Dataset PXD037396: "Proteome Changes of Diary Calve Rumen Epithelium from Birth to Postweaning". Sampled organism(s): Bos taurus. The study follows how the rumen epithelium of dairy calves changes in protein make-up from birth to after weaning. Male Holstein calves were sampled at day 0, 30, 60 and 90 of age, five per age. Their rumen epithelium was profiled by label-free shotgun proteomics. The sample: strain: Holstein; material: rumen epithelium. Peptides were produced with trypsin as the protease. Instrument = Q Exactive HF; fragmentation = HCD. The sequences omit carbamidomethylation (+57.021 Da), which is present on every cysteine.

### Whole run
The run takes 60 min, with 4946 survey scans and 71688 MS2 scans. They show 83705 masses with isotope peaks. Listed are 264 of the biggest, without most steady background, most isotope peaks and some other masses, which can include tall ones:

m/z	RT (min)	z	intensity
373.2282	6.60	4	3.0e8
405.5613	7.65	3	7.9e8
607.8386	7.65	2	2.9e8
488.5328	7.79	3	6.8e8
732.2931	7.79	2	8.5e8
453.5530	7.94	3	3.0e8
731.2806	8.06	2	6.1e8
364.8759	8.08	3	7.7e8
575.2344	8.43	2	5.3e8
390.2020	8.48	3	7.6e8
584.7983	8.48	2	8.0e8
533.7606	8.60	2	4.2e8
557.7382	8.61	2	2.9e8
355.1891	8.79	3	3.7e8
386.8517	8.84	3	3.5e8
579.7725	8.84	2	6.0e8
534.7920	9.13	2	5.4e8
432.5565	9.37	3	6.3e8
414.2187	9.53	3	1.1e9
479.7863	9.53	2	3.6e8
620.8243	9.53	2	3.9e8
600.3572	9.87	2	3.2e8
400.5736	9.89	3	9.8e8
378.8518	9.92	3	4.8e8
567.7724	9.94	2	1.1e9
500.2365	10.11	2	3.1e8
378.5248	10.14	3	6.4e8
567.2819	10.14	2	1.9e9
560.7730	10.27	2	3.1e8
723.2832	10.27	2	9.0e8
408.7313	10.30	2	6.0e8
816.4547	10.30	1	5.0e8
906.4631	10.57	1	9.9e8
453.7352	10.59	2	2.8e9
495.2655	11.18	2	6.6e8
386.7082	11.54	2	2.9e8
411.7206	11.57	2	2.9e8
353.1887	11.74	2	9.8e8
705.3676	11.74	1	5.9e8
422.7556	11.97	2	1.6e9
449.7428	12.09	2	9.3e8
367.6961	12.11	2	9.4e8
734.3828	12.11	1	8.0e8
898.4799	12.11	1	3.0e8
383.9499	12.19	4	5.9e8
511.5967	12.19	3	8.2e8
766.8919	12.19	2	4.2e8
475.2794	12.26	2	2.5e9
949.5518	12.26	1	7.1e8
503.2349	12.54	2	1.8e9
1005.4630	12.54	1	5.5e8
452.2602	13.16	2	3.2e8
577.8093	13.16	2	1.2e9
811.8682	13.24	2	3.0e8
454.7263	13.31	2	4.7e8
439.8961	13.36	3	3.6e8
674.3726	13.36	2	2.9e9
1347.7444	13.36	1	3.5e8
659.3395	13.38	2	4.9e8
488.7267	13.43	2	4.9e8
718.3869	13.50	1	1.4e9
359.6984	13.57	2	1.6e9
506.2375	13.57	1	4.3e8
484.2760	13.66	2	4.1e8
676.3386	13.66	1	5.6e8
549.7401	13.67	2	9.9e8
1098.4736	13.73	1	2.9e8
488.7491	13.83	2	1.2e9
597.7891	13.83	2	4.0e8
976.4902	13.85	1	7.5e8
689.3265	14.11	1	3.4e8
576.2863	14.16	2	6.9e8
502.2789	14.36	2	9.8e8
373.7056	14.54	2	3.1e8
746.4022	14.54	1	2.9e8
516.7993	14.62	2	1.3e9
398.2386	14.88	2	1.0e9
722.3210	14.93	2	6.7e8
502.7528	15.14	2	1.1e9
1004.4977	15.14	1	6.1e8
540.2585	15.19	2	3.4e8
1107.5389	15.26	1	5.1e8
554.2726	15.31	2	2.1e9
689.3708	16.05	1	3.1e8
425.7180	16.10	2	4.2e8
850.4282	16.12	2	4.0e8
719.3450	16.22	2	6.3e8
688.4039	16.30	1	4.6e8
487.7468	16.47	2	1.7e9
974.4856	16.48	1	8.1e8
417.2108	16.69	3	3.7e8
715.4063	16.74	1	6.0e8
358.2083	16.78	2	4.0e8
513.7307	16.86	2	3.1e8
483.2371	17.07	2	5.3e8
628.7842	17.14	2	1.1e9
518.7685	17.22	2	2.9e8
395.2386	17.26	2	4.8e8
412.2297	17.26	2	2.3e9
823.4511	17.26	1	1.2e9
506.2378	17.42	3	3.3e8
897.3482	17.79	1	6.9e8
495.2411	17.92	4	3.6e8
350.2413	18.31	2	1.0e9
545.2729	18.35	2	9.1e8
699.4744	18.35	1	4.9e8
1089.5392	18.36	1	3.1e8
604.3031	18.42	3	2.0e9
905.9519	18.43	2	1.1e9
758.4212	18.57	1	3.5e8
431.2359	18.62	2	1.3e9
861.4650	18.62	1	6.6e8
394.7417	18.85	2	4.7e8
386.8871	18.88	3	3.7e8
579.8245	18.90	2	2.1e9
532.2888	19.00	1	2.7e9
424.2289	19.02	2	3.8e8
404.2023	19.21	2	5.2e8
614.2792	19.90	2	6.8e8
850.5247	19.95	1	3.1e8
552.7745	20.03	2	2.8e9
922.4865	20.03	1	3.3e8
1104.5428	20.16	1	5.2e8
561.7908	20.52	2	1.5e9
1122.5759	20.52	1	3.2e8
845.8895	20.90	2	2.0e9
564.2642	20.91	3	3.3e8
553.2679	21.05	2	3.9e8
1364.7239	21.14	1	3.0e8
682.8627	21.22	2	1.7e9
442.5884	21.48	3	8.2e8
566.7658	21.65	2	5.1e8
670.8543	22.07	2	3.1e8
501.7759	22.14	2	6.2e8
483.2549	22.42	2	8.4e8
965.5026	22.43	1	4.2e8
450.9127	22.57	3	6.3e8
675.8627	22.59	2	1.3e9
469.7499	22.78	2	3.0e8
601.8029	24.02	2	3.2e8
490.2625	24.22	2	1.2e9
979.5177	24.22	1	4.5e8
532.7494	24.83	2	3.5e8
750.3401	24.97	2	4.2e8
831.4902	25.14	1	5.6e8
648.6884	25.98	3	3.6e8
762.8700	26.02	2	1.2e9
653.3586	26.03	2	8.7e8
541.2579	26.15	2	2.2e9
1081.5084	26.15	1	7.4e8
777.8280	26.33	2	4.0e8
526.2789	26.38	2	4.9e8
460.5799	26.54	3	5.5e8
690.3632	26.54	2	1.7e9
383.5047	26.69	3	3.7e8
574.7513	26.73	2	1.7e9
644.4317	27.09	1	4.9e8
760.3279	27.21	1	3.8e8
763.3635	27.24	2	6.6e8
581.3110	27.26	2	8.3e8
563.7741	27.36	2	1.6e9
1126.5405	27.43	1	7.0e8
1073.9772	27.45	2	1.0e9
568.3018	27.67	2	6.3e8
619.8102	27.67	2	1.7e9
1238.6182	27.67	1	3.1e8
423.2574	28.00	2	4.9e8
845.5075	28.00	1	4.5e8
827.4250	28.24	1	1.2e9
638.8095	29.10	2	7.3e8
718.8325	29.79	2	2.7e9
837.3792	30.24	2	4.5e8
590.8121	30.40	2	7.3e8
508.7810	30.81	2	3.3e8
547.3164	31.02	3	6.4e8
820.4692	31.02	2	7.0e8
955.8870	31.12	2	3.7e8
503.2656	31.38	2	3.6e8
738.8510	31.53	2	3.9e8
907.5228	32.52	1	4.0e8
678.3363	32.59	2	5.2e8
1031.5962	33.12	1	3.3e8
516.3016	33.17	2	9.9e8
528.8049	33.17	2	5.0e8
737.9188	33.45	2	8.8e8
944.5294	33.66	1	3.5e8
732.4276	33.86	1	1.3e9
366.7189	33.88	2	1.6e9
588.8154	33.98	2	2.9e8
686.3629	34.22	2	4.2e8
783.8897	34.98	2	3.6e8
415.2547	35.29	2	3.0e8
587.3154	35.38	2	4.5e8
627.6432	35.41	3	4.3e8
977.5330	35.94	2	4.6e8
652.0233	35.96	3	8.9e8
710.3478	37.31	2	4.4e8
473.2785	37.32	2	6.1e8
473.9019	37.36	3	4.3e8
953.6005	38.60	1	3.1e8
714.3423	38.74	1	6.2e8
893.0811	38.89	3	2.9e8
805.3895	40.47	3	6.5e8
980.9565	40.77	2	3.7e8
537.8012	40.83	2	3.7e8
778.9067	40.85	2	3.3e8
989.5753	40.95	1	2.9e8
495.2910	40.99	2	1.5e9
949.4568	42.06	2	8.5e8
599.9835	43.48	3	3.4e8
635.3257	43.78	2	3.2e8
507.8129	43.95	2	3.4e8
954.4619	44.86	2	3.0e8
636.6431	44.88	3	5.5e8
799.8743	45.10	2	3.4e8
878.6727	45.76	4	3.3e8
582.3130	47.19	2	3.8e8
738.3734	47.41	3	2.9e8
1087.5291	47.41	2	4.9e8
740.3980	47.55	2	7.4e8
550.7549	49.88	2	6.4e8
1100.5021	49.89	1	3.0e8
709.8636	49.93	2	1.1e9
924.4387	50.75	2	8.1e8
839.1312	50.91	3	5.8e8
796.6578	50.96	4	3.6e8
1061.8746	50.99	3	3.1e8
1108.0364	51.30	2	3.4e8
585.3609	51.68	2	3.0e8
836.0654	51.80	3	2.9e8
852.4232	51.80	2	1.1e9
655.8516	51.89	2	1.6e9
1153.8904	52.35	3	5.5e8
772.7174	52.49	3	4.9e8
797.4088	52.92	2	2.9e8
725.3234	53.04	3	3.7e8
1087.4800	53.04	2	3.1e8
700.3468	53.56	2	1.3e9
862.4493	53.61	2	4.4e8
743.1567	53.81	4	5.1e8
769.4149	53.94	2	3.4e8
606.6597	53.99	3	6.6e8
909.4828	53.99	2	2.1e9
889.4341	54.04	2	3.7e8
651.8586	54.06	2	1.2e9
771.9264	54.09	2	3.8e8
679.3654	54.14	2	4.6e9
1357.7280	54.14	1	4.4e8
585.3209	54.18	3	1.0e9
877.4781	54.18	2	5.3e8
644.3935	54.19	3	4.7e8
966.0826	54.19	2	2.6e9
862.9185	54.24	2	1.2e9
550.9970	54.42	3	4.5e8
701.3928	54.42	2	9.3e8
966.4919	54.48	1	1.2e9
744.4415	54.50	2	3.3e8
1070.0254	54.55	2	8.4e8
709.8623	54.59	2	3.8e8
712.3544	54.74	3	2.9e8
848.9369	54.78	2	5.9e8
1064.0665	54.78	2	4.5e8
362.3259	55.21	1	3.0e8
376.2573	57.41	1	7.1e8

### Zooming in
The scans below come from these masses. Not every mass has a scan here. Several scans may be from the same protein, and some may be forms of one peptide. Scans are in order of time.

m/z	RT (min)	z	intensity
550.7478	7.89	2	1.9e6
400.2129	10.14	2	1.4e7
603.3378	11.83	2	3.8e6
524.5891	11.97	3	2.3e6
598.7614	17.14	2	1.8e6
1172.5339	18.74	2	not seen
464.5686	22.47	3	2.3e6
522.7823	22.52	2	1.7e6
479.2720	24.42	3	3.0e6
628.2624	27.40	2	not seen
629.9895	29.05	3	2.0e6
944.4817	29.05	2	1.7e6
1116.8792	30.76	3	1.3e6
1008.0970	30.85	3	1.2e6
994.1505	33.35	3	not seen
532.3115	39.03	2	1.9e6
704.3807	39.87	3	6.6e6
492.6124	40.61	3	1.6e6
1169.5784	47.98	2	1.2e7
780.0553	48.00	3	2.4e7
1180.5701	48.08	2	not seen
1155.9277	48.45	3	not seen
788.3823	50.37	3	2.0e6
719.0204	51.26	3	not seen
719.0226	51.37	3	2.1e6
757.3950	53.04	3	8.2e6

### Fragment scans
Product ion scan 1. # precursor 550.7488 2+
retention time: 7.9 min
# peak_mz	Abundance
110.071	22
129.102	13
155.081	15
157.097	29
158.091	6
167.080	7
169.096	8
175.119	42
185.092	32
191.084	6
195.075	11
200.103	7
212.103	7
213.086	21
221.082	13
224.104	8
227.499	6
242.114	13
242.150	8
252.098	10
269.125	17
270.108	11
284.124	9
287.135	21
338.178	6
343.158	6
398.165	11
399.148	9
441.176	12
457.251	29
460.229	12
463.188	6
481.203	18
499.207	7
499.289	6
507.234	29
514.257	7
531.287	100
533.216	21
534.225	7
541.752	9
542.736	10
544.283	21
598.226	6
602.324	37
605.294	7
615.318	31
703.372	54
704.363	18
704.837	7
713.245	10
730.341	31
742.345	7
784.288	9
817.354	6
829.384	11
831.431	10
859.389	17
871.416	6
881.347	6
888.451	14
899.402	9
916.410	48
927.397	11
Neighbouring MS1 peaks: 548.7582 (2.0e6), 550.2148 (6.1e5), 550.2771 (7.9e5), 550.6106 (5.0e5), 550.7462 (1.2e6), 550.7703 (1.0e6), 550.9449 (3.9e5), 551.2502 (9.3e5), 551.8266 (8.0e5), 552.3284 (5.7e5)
Ion assignments: 175.119: y(1) +R, 457.251: y(5), 544.283: y(6) +S, 615.318: y(7) +A, 730.341: y(8) +D, 859.389: y(9) +E, 916.410: y(10) +G, 507.234: y(11) 2+ +P, 185.092: b(2) +SP, 242.114: b(3) +G, 158.091: y(1)-NH3, 167.080: b(2)-H2O, 224.104: b(3)-H2O, 157.097: a(2), 284.124: int. PGE, 399.148: int. PGED
Leading candidate: SPGEDASPGAGR - 99%
From: Crystallin beta-gamma domain containing 1 (CRYBG1, A0A3Q1MCW7)

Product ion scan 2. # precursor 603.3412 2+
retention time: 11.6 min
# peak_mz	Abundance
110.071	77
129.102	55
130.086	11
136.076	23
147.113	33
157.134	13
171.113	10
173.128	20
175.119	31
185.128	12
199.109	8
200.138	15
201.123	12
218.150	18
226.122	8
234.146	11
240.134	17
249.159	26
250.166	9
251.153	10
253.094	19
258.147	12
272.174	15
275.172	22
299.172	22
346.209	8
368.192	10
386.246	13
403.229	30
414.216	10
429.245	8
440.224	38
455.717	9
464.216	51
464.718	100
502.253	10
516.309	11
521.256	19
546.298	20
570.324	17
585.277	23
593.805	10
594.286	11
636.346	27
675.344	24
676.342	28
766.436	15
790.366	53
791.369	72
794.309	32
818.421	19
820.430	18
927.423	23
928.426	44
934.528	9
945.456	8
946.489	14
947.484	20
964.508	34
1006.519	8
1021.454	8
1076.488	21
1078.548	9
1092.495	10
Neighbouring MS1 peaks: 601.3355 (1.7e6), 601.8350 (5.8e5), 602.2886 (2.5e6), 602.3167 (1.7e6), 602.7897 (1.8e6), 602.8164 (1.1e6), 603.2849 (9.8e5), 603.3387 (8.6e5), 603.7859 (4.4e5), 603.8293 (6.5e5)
Ion assignments: 147.113: y(1) +K, 218.150: y(2) +A, 570.324: y(6), 440.224: b(4), 636.346: b(6) +PV, 820.430: b(8) +PS, 129.102: y(1)-H2O, 130.086: y(1)-NH3, 200.138: y(2)-H2O, 201.123: y(2)-NH3
Leading candidate: RAPDPVPSPAAK - 90%
From: Crystallin beta-gamma domain containing 1 (CRYBG1, A0A3Q1MCW7)

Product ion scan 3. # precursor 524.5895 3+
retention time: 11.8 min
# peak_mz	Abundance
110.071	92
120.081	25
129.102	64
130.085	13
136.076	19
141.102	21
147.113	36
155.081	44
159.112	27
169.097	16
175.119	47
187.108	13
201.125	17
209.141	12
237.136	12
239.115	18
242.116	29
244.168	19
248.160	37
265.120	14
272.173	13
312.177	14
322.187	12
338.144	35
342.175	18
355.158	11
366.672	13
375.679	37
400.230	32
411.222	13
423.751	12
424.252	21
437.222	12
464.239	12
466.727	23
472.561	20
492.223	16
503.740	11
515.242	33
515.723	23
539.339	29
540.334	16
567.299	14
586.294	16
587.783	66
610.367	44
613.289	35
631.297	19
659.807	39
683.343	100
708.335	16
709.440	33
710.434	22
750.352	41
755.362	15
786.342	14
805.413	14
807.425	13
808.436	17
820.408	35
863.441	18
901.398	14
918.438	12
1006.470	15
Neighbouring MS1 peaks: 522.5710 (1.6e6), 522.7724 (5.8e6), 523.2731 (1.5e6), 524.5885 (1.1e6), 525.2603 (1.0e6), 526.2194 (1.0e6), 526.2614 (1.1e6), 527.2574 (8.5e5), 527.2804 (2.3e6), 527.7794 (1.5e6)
Ion assignments: 175.119: y(1) +R, 272.173: y(2) +P, 400.230: y(4) +GA, 586.294: y(6) +AD, 683.343: y(7) +P, 342.175: y(7) 2+, 820.408: y(8) +H, 1006.470: y(10) +GE, 503.740: y(10) 2+, 587.783: y(12) 2+ +PA, 631.297: y(13) 2+ +S, 659.807: y(14) 2+ +G, 708.335: y(15) 2+ +P, 472.561: y(15) 3+, 129.102: a(2), 242.116: int. PGS, 355.158: int. PAGE, 492.223: int. PAGEH, 110.071: imm. H
Leading candidate: GVPGSPAGEHPADGAPR - 99%
From: Crystallin beta-gamma domain containing 1 (CRYBG1, A0A3Q1MCW7)

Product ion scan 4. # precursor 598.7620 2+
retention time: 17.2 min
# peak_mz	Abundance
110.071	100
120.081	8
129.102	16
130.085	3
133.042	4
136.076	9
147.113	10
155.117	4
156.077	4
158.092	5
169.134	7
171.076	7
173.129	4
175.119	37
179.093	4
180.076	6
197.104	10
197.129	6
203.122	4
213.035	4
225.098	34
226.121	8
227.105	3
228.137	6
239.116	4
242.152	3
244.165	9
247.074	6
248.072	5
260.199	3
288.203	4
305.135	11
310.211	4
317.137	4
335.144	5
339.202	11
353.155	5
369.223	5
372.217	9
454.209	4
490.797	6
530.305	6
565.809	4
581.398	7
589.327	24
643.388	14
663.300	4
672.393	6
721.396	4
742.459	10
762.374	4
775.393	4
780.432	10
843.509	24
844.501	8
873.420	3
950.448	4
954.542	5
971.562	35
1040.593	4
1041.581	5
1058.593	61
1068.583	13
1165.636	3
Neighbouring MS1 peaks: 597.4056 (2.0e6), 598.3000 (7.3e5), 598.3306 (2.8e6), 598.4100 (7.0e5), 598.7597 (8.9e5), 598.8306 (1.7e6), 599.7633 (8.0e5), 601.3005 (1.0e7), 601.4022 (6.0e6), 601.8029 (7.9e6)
Ion assignments: 147.113: y(1) +K, 372.217: y(3) +PQ, 663.300: y(5) +CM, 762.374: y(6) +V, 950.448: y(8) +ST, 247.074: b(2) +MD, 129.102: y(1)-H2O, 130.085: y(1)-NH3, 133.042: imm. C(cam)
Leading candidate: MDSTVCMPQK - 90%
From: Crystallin beta-gamma domain containing 1 (CRYBG1, A0A3Q1MCW7)
Likely interfering peptide: HSQTVLNQLR (2+, m/z 598.33): 175.119: y(1), 225.098: b(2), 288.203: y(2), 353.155: b(3), 454.209: b(4), 530.305: y(4), 643.388: y(5), 742.459: y(6), 843.509: y(7), 971.562: y(8), 1058.593: y(9)

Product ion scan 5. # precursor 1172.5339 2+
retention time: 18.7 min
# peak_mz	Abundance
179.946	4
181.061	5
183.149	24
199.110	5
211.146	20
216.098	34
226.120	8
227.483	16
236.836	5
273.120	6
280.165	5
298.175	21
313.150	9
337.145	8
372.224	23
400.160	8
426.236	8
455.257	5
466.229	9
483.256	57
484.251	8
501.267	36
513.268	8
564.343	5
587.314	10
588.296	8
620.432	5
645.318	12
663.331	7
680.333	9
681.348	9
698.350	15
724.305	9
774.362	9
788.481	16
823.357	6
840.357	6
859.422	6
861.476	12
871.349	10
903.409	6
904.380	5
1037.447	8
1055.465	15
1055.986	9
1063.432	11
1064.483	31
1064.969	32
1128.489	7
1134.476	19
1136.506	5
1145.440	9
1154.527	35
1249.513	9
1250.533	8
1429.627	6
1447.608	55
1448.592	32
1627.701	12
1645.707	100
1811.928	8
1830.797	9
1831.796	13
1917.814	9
Ion assignments: 501.267: y(4), 588.296: y(5) +S, 645.318: y(6) +G, 774.362: y(7) +E, 903.409: y(8) +E, 1063.432: y(9) +C, 1134.476: y(10) +A, 1249.513: y(11) +D, 1447.608: y(13) +PT, 724.305: y(13) 2+, 1645.707: y(15) +PT, 823.357: y(15) 2+, 1830.797: y(17) +GQ, 1917.814: y(18) +S, 1064.483: y(20) 2+ +PL, 216.098: b(2) +SQ, 313.150: b(3) +P, 426.236: b(4) +L, 513.268: b(5) +S, 698.350: b(7) +GQ, 483.256: y(4)-H2O, 1627.701: y(15)-H2O, 1055.465: y(20)-H2O 2+, 680.333: b(7)-H2O, 183.149: int. PL-CO, 199.110: int. PT, 211.146: int. PL, 226.120: int. QP, 273.120: int. SGQ, 280.165: int. PLS-H2O, 298.175: int. PLS, 1831.796: y(17) 13C
Leading candidate: SQPLSGQPTPTDACEEGSPQEK as its M+1 isotope - 99%
From: Crystallin beta-gamma domain containing 1 (CRYBG1, A0A3Q1MCW7)

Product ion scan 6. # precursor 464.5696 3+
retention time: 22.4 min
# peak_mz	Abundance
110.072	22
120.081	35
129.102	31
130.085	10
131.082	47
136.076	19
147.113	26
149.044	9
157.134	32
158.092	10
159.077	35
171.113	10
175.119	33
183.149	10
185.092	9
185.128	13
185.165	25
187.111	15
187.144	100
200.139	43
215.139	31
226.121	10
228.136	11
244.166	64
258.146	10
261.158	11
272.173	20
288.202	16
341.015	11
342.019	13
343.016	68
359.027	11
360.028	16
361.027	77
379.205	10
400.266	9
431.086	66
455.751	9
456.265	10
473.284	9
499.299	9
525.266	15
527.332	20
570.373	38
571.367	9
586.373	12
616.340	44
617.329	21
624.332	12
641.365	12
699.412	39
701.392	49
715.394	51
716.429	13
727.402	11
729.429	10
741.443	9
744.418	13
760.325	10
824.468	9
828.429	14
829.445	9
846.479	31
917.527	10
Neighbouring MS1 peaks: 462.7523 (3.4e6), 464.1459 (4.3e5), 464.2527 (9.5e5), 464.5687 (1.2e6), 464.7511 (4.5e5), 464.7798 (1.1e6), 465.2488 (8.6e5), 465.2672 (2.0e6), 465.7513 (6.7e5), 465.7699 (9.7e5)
Ion assignments: 175.119: y(1) +R, 272.173: y(2) +P, 400.266: y(3) +K, 570.373: y(5) +GL, 699.412: y(6) +E, 846.479: y(7) +F, 917.527: y(8) +A, 159.077: b(2) +SA, 158.092: y(1)-NH3, 131.082: a(2), 120.081: imm. F
Leading candidate: SAGGSDAFEGLKPR - 99%
From: Crystallin beta-gamma domain containing 1 (CRYBG1, A0A3Q1MCW7)

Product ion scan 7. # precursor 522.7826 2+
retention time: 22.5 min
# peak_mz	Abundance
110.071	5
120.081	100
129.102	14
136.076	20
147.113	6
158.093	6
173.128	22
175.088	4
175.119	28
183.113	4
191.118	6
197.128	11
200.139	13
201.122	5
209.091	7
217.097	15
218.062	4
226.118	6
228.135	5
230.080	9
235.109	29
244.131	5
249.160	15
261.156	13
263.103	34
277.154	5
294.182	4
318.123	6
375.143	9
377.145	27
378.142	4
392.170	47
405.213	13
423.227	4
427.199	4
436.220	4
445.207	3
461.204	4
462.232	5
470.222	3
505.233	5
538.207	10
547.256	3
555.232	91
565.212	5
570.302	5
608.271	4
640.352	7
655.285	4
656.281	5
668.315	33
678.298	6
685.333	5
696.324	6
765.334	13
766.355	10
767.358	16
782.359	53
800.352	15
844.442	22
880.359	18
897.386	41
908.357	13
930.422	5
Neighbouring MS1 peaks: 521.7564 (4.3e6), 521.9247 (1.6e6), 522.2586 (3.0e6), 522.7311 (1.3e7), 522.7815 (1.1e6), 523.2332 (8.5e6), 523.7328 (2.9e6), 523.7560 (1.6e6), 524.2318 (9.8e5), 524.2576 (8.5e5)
Ion assignments: 175.119: y(1) +R, 640.352: y(5), 844.442: y(7) +GF, 201.122: b(2) +SL, 405.213: b(4) +GF, 158.093: y(1)-NH3, 183.113: b(2)-H2O, 173.128: a(2), 110.071: imm. H, 120.081: imm. F
Leading candidate: SLGFNTHIR - 90%
From: Crystallin beta-gamma domain containing 1 (CRYBG1, A0A3Q1MCW7)

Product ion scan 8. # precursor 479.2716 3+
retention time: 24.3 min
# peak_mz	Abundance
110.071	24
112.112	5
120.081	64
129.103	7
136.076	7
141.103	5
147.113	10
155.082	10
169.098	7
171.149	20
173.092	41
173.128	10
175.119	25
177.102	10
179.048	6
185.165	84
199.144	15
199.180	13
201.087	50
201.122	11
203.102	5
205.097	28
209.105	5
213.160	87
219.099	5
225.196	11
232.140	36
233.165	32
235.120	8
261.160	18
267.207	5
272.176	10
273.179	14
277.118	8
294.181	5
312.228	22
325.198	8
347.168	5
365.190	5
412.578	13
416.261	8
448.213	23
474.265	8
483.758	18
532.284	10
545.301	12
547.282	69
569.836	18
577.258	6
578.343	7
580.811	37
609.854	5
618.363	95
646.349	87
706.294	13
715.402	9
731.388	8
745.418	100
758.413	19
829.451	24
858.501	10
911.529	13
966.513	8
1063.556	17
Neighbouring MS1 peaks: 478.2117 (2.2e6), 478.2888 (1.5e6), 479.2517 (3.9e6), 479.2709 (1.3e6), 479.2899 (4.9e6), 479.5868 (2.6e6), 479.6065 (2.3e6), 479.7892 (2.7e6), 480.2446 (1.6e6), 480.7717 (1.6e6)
Ion assignments: 175.119: y(1) +R, 416.261: y(3) +QL, 545.301: y(4) +E, 715.402: y(6) +GL, 911.529: y(8) +PV, 569.836: y(10) 2+ +AR, 618.363: y(11) 2+ +P, 412.578: y(11) 3+, 201.087: b(2) +AE, 609.854: y(11)-NH3 2+, 173.092: a(2), 325.198: int. PAR, 578.343: int. PARPVG
Leading candidate: AEPARPVGLEQLR - 99%
From: Acireductone dioxygenase (ADI1, Q3ZBL1)
Likely interfering peptide: VLVVVTDGR (2+, m/z 479.29): 213.160: b(2), 232.140: y(2), 312.228: b(3), 347.168: y(3), 448.213: y(4), 547.282: y(5), 646.349: y(6), 745.418: y(7), 858.501: y(8)

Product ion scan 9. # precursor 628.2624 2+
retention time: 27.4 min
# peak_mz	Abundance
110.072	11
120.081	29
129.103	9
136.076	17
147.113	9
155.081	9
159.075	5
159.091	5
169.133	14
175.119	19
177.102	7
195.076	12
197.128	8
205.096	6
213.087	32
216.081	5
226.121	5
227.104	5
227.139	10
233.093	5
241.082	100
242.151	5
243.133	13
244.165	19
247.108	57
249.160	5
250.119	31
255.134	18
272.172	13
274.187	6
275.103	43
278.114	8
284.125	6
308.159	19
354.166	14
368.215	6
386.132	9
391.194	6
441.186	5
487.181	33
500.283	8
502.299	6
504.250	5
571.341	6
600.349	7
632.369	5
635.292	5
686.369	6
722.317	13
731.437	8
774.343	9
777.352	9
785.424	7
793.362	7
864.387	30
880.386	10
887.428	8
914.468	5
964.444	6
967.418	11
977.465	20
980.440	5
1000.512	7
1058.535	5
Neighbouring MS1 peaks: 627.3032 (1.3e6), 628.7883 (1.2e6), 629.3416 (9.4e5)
Ion assignments: 175.119: y(1) +R, 722.317: y(6), 964.444: y(8) +EL
Leading candidate: CMELETEMGR - 90%
From: Crystallin beta-gamma domain containing 1 (CRYBG1, A0A3Q1MCW7)

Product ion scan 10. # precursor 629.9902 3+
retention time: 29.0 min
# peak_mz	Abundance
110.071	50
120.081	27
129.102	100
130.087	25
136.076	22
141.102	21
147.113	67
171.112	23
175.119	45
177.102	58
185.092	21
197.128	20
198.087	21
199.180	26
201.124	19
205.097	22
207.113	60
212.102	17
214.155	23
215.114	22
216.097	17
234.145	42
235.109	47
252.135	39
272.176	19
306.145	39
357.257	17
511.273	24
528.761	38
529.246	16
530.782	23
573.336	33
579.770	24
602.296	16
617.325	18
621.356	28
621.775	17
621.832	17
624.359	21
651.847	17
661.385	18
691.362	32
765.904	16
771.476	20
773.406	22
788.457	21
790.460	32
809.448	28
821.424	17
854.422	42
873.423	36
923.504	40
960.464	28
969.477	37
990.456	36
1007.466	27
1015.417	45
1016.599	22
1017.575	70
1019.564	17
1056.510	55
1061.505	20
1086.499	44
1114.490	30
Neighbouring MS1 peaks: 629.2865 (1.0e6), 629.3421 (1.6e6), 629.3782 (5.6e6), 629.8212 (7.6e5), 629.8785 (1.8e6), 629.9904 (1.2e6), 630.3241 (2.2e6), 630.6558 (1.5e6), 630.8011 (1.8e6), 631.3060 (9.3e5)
Ion assignments: 147.113: y(1) +K, 234.145: y(2) +S, 661.385: y(6), 691.362: y(12) 2+, 216.097: b(3) +GGT, 1114.490: b(10), 129.102: y(1)-H2O, 130.087: y(1)-NH3, 198.087: b(3)-H2O, 1086.499: a(10), 110.071: imm. H, 136.076: imm. Y
Leading candidate: GGTQYDQNHLILNTVSK - 90%
From: Crystallin beta-gamma domain containing 1 (CRYBG1, A0A3Q1MCW7)

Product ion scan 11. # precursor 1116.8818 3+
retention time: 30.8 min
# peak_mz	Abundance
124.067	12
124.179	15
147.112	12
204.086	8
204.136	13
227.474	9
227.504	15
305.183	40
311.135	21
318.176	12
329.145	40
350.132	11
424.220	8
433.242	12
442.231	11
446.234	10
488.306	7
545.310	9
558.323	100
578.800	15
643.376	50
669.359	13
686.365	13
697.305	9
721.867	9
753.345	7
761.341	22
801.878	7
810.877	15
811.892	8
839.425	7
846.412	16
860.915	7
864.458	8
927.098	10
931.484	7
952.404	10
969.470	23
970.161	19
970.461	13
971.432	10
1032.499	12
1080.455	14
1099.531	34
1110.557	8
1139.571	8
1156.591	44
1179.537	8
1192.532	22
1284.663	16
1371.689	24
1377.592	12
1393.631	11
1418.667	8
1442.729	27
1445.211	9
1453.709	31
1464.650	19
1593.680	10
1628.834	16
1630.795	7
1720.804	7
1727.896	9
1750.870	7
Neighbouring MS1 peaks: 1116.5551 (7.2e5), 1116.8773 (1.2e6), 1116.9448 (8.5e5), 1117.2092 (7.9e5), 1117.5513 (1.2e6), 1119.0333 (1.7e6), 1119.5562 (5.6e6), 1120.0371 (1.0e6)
Ion assignments: 147.112: y(1) +K, 318.176: y(3) +GN, 446.234: y(4) +Q, 545.310: y(5) +V, 931.484: y(8) +KEE, 1156.591: y(10) +PQ, 578.800: y(10) 2+, 1284.663: y(12) +GA, 1371.689: y(13) +S, 1442.729: y(14) +A, 721.867: y(14) 2+, 1628.834: y(16) +SV, 1727.896: y(17) +V, 864.458: y(17) 2+, 1453.709: y(27) 2+, 329.145: b(3) +EAQ, 442.231: b(4) +L, 1393.631: b(12), 697.305: b(12) 2+, 761.341: b(13) 2+ +Q, 810.877: b(14) 2+ +V, 1032.499: b(19) 2+, 1139.571: y(10)-NH3, 1445.211: y(27)-NH3 2+, 311.135: b(3)-H2O, 424.220: b(4)-H2O, 801.878: b(14)-H2O 2+, 1110.557: parent-H2O 3+
Leading candidate: EAQLPSCHNNELQVVSVASGAPQKEEVQGNK as its M+1 isotope - 99%
From: Crystallin beta-gamma domain containing 1 (CRYBG1, A0A3Q1MCW7)

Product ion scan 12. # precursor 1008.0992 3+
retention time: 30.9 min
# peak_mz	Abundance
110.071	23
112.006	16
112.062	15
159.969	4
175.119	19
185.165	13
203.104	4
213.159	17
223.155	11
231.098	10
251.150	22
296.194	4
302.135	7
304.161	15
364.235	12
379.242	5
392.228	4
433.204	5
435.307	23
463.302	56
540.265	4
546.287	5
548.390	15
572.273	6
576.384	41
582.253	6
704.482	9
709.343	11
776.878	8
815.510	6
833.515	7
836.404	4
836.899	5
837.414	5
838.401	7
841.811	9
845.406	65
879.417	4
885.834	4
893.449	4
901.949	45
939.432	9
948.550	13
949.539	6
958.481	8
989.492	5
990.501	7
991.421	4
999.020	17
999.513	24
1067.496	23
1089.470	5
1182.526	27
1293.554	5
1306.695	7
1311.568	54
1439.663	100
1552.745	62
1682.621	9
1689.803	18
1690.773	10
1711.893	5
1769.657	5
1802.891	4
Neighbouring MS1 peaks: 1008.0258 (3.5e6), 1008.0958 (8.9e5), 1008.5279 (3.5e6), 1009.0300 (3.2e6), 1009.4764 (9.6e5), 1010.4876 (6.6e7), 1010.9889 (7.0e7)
Ion assignments: 175.119: y(1) +R, 1682.621: y(15), 841.811: y(15) 2+, 1769.657: y(16) +S, 1089.470: y(20) 2+, 231.098: b(2) +TE, 302.135: b(3) +A, 203.104: a(2)
Leading candidate: TEAAQVDEPVVISPGAGDCGDCDDMEKR as its M+1 isotope - 75%; something unlisted - 25%
From: Crystallin beta-gamma domain containing 1 (CRYBG1, A0A3Q1MCW7), if the peptide is right

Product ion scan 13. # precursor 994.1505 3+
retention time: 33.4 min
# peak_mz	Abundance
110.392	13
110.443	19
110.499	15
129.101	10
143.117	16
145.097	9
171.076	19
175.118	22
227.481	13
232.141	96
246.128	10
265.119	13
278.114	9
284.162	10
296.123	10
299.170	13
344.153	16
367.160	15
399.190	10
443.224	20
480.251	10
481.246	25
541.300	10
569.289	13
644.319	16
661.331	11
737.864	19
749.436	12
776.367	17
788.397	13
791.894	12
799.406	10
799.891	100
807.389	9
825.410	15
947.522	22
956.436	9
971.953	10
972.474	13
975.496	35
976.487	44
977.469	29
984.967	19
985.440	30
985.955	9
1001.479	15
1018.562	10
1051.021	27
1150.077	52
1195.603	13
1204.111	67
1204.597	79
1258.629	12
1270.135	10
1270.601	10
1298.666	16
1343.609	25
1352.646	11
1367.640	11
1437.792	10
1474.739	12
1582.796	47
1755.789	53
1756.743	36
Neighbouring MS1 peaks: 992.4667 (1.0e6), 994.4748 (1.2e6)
Ion assignments: 1258.629: y(11), 1582.796: y(14) +PVQ, 791.894: y(14) 2+, 1204.111: y(22) 2+, 344.153: b(4), 443.224: b(5) +V, 129.101: y(1)-H2O, 1195.603: y(22)-NH3 2+, 1352.646: b(26)-NH3 2+
Leading candidate: SGAQVMPPESEATLPVQAQSEDNEKPLK - 60%; something unlisted - 40%
From: Crystallin beta-gamma domain containing 1 (CRYBG1, A0A3Q1MCW7), if the peptide is right

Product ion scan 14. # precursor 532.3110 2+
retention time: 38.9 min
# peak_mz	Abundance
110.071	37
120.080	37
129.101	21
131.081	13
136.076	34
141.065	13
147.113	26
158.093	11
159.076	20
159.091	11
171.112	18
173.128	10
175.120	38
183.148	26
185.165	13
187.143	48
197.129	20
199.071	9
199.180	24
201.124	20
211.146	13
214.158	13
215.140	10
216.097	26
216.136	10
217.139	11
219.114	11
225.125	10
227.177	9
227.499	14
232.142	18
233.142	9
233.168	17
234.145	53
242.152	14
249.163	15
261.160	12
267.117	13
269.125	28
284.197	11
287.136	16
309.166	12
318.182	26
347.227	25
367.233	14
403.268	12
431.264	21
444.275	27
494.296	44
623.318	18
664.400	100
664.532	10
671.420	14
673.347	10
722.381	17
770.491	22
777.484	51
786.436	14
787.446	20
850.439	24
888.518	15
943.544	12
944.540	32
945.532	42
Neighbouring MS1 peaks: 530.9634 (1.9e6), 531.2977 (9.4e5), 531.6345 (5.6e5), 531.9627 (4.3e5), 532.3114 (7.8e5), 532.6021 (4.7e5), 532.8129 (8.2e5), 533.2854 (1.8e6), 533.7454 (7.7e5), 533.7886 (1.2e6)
Ion assignments: 147.113: y(1) +K, 234.145: y(2) +S, 347.227: y(3) +I, 494.296: y(4) +F, 664.400: y(6) +GI, 777.484: y(7) +L, 159.076: b(2) +AS, 287.136: b(3) +Q, 129.101: y(1)-H2O, 216.136: y(2)-H2O, 888.518: y(8)-NH3, 141.065: b(2)-H2O, 269.125: b(3)-H2O, 131.081: a(2), 284.197: int. LGI, 318.182: int. GIF, 431.264: int. LGIF, 120.080: imm. F
Leading candidate: ASQLGIFISK - 99%
From: PDZ domain-containing protein 11 (PDZD11, Q32LE7)

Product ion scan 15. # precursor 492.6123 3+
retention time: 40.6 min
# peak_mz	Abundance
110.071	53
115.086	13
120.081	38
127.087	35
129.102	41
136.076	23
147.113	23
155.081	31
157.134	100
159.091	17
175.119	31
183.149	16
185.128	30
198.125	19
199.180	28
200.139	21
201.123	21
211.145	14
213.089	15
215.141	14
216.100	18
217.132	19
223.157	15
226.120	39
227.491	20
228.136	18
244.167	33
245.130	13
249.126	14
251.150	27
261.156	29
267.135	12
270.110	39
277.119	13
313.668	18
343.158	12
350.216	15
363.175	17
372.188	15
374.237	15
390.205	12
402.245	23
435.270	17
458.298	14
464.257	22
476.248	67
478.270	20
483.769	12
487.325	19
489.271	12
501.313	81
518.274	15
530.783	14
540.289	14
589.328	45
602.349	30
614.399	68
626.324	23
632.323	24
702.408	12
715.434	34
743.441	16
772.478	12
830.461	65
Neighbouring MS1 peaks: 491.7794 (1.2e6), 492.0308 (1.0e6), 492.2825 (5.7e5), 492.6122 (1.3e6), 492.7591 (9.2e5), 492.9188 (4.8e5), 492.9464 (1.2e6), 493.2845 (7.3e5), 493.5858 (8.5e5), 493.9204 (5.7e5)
Ion assignments: 175.119: y(1) +R, 402.245: y(3) +NL, 501.313: y(4) +V, 614.399: y(5) +I, 743.441: y(6) +E, 120.081: imm. F
Leading candidate: KIEFNTEIVNLR - 90%
From: Crystallin beta-gamma domain containing 1 (CRYBG1, A0A3Q1MCW7)

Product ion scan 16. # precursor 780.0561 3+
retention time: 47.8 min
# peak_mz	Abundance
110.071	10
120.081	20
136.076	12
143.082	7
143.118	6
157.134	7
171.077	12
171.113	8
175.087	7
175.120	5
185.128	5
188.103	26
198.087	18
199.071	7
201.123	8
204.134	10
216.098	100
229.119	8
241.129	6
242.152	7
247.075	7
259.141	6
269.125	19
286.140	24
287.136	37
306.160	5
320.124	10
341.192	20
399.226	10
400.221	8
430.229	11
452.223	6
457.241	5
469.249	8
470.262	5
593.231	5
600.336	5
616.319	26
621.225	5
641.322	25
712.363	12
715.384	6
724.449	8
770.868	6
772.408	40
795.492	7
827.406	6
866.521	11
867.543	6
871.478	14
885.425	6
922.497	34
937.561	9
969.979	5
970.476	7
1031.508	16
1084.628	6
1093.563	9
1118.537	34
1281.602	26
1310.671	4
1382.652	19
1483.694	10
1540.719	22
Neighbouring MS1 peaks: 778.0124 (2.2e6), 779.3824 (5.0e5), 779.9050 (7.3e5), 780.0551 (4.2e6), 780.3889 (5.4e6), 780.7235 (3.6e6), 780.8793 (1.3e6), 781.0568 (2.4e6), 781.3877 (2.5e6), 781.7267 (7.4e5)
Ion assignments: 204.134: y(2) +GK, 341.192: y(3) +H, 469.249: y(4) +Q, 616.319: y(5) +F, 715.384: y(6) +V, 772.408: y(7) +G, 871.478: y(8) +V, 1031.508: y(9) +C, 1118.537: y(10) +S, 1281.602: y(11) +Y, 1382.652: y(12) +T, 1483.694: y(13) +T, 1540.719: y(14) +G, 770.868: y(14) 2+, 827.406: y(15) 2+ +L, 969.979: y(18) 2+ +GID, 216.098: b(2) +NT, 287.136: b(3) +A, 400.221: b(4) +I, 457.241: b(5) +G, 452.223: y(4)-NH3, 198.087: b(2)-H2O, 199.071: b(2)-NH3, 269.125: b(3)-H2O, 188.103: a(2), 259.141: a(3), 143.118: int. IG-CO, 157.134: int. AI-CO, 171.113: int. IG, 185.128: int. AI, 201.123: int. ID-CO, 229.119: int. ID, 242.152: int. AIG, 286.140: int. GID, 399.226: int. IGID, 110.071: imm. H, 120.081: imm. F, 136.076: imm. Y, 970.476: y(18) 2+ 13C
Leading candidate: NTAIGIDLGTTYSCVGVFQHGK - 99%
From: Heat shock 70 kDa protein 1B (HSPA1B, Q27965)
Likely interfering peptide: DGFFGNPLAPNPADK (2+, m/z 780.37): 320.124: b(3), 430.229: y(4), 641.322: y(6), 712.363: y(7), 922.497: y(9), 1093.563: y(11)

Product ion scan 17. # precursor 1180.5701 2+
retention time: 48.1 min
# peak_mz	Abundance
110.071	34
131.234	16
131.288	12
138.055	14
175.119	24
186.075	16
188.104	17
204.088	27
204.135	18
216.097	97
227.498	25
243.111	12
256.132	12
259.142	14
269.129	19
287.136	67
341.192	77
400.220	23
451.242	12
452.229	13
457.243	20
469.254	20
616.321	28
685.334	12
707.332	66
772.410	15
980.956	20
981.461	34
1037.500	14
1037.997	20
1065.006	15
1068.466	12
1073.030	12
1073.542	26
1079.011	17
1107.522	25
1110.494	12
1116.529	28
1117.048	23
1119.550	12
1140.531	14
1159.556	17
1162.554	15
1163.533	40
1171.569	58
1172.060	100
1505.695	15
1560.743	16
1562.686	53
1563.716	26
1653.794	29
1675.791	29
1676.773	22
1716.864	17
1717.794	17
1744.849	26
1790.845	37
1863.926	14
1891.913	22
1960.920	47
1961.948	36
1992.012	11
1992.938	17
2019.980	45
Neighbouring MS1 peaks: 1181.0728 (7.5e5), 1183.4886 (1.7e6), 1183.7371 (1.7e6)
Ion assignments: nothing assigned
Leading candidate: no reliable match

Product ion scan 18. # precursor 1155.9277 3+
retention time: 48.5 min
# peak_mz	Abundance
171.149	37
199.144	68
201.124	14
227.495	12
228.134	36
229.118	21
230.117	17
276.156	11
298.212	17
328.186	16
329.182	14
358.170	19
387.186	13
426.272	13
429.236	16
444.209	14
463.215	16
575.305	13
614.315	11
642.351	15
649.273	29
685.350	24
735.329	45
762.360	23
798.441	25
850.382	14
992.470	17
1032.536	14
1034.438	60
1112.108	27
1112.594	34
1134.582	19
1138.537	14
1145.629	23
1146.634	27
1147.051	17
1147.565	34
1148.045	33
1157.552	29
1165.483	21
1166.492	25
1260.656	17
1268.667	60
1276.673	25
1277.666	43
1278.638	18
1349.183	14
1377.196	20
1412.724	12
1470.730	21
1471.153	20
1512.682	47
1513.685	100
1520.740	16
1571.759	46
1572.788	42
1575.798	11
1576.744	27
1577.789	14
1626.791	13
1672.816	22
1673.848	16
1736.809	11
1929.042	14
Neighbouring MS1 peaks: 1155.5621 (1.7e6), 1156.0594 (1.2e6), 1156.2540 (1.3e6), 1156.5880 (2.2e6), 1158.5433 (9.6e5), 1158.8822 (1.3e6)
Ion assignments: 463.215: y(4), 649.273: y(6) +GE, 762.360: y(7) +L, 1672.816: y(15), 1112.108: y(21) 2+, 1268.667: y(24) 2+ +PSE, 1377.196: y(26) 2+ +GC, 1412.724: y(27) 2+ +A, 1520.740: y(29) 2+ +TD, 199.144: b(2) +VV, 298.212: b(3) +V, 426.272: b(4) +Q, 642.351: b(6) +TD, 1575.798: y(30)-H2O 2+, 171.149: a(2), 329.182: int. VQT, 444.209: int. VQTD
Leading candidate: VVVQTDAGCPSEPVVAALTPVKDQEILGENDSK - 90%
From: Crystallin beta-gamma domain containing 1 (CRYBG1, A0A3Q1MCW7)

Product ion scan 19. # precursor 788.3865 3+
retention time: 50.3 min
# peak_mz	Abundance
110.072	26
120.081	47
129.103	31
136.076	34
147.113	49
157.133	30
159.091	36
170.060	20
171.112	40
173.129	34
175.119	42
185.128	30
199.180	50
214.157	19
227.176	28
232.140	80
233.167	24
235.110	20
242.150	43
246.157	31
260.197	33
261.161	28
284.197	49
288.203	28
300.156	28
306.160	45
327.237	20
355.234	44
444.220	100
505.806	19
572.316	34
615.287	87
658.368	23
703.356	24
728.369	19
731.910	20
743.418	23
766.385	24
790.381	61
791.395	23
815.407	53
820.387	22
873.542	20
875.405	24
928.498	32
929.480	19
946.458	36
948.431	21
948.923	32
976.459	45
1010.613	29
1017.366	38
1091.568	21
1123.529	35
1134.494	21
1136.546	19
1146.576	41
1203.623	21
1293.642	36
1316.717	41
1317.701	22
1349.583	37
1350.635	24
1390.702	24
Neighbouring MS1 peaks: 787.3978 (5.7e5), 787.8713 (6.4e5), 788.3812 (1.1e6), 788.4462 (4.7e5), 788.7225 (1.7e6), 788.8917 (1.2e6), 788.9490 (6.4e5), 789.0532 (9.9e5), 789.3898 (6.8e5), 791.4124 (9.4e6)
Ion assignments: 175.119: y(1) +R, 232.140: y(2) +G, 444.220: y(4) +PD, 572.316: y(5) +K, 703.356: y(6) +M, 790.381: y(7) +S, 976.459: y(8) +W, 1123.529: y(9) +F, 948.431: y(16) 2+, 171.112: b(2) +LG, 284.197: b(3) +L, 355.234: b(4) +A, 327.237: a(4), 242.150: int. GLA, 120.081: imm. F, 159.091: imm. W
Leading candidate: LGLALEQNADSQFWSMKPDGR - 99%
From: Crystallin beta-gamma domain containing 1 (CRYBG1, A0A3Q1MCW7)

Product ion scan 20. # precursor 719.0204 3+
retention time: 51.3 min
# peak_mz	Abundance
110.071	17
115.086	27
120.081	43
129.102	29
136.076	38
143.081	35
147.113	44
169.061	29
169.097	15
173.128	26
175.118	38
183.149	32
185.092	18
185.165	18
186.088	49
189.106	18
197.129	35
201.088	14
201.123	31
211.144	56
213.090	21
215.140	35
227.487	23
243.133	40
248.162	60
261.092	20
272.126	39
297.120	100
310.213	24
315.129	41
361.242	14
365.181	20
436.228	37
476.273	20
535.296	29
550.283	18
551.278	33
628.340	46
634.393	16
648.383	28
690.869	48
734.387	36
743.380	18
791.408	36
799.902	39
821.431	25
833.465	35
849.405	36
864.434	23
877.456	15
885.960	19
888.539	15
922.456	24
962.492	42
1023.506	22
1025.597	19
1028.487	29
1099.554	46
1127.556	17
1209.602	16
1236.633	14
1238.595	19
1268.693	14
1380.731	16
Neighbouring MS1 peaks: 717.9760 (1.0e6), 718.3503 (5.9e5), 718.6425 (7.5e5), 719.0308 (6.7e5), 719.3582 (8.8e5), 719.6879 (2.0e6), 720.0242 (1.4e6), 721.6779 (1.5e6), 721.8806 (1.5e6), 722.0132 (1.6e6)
Ion assignments: 147.113: y(1) +K, 248.162: y(2) +T, 476.273: y(4) +LD, 849.405: y(7) +MQN, 962.492: y(8) +L, 1099.554: y(9) +H, 550.283: y(9) 2+, 1380.731: y(12) +PAL, 690.869: y(12) 2+, 734.387: y(13) 2+ +S, 799.902: y(14) 2+ +M, 864.434: y(15) 2+ +E, 315.129: b(3) +EGQ, 129.102: y(1)-H2O, 169.061: b(2)-H2O, 297.120: b(3)-H2O, 110.071: imm. H
Leading candidate: EGQLEMSPALHLMQNLDTK - 99%
From: Crystallin beta-gamma domain containing 1 (CRYBG1, A0A3Q1MCW7)

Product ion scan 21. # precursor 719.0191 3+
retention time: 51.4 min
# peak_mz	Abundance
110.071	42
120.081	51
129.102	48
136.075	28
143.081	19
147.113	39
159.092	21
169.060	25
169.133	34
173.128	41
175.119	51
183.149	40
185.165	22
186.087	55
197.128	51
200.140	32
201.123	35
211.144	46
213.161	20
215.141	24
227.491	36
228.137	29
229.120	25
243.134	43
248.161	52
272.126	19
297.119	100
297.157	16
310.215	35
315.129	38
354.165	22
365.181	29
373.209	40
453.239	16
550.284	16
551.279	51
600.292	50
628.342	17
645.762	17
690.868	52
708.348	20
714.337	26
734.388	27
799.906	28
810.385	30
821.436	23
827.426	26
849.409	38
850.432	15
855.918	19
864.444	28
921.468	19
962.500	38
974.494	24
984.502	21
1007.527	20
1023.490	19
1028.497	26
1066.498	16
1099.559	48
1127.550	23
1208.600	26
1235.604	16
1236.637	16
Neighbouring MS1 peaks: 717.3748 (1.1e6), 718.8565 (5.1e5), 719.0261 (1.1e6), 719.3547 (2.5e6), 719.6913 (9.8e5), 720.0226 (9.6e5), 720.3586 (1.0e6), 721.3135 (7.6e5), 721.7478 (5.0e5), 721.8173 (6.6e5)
The same precursor as scan 20 and at about the same time. Shared peaks include that scan's y(2), y(7), y(8), y(9), y(9) 2+, y(12) 2+, y(13) 2+ and y(14) 2+.
Ion assignments: 147.113: y(1) +K, 248.161: y(2) +T, 849.409: y(7), 962.500: y(8) +L, 1099.559: y(9) +H, 550.284: y(9) 2+, 690.868: y(12) 2+ +PAL, 734.388: y(13) 2+ +S, 799.906: y(14) 2+ +M, 315.129: b(3) +EGQ, 129.102: y(1)-H2O, 855.918: y(15)-NH3 2+, 169.060: b(2)-H2O, 297.119: b(3)-H2O, 110.071: imm. H
Leading candidate: EGQLEMSPALHLMQNLDTK - 99%
From: Crystallin beta-gamma domain containing 1 (CRYBG1, A0A3Q1MCW7)

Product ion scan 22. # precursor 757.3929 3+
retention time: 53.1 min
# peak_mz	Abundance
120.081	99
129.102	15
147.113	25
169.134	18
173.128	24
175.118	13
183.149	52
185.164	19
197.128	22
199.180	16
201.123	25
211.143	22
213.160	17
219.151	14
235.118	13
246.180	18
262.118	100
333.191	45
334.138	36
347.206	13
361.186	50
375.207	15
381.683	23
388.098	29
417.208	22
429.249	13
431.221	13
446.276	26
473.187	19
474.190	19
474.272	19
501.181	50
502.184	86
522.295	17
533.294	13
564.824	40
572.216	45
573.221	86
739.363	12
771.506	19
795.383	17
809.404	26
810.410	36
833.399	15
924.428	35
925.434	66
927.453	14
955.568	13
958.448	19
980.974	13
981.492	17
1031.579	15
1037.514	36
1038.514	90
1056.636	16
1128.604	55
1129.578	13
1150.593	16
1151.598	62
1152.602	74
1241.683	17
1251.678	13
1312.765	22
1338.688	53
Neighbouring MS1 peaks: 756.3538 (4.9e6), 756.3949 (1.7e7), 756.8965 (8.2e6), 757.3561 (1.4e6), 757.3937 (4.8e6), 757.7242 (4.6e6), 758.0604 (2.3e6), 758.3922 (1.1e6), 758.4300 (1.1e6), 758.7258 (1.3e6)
Ion assignments: 147.113: y(1) +K, 533.294: y(5), 795.383: y(7) +FD, 958.448: y(8) +Y, 1338.688: y(12), 980.974: y(18) 2+, 1037.514: y(19) 2+ +L, 197.128: b(2) +VP, 431.221: b(8) 2+, 129.102: y(1)-H2O, 169.134: a(2), 120.081: imm. F
Leading candidate: VPLADMPHAPIGLYFDTVADK - 90%
From: Dual specificity protein phosphatase 14 (DUSP14, Q17QM8)

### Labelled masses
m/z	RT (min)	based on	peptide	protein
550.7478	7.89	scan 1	SPGEDASPGAGR	CRYBG1
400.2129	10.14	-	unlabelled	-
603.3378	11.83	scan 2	RAPDPVPSPAAK	CRYBG1
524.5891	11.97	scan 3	GVPGSPAGEHPADGAPR	CRYBG1
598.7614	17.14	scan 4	MDSTVCMPQK	CRYBG1
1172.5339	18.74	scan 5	SQPLSGQPTPTDACEEGSPQEK as its M+1 isotope	CRYBG1
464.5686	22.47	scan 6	SAGGSDAFEGLKPR	CRYBG1
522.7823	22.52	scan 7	SLGFNTHIR	CRYBG1
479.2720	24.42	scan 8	AEPARPVGLEQLR	ADI1
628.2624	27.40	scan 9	CMELETEMGR	CRYBG1
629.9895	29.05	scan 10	GGTQYDQNHLILNTVSK	CRYBG1
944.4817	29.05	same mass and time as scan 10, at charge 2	GGTQYDQNHLILNTVSK	CRYBG1
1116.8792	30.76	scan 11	EAQLPSCHNNELQVVSVASGAPQKEEVQGNK as its M+1 isotope	CRYBG1
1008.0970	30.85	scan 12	TEAAQVDEPVVISPGAGDCGDCDDMEKR as its M+1 isotope (uncertain)	CRYBG1, if the peptide is right
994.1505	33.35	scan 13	SGAQVMPPESEATLPVQAQSEDNEKPLK (uncertain)	CRYBG1, if the peptide is right
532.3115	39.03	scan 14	ASQLGIFISK	PDZD11
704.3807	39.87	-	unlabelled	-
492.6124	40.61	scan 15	KIEFNTEIVNLR	CRYBG1
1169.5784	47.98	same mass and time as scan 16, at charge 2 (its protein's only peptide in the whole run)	NTAIGIDLGTTYSCVGVFQHGK	HSPA1B (rests on one peptide)
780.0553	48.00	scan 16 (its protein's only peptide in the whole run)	NTAIGIDLGTTYSCVGVFQHGK	HSPA1B (rests on one peptide)
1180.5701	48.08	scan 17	unlabelled	-
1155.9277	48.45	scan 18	VVVQTDAGCPSEPVVAALTPVKDQEILGENDSK	CRYBG1
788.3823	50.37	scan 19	LGLALEQNADSQFWSMKPDGR	CRYBG1
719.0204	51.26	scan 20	EGQLEMSPALHLMQNLDTK	CRYBG1
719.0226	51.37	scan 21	EGQLEMSPALHLMQNLDTK	CRYBG1
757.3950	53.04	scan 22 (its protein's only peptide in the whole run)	VPLADMPHAPIGLYFDTVADK	DUSP14 (rests on one peptide)

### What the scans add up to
- Scans 1, 2, 3, 4, 5, 6, 7, 9, 10, 11, 15, 18, 19, 20 and 21: 14 peptides of Crystallin beta-gamma domain containing 1 (CRYBG1, A0A3Q1MCW7). These scans cover residues 167-188, 272-283, 293-309, 543-554, 607-620, 766-798, 968-998, 1105-1114, 1156-1174, 1629-1638, 1913-1933, 2055-2075 and 2090-2106 of its 2118 residues. Scans 12 and 13 may belong here too.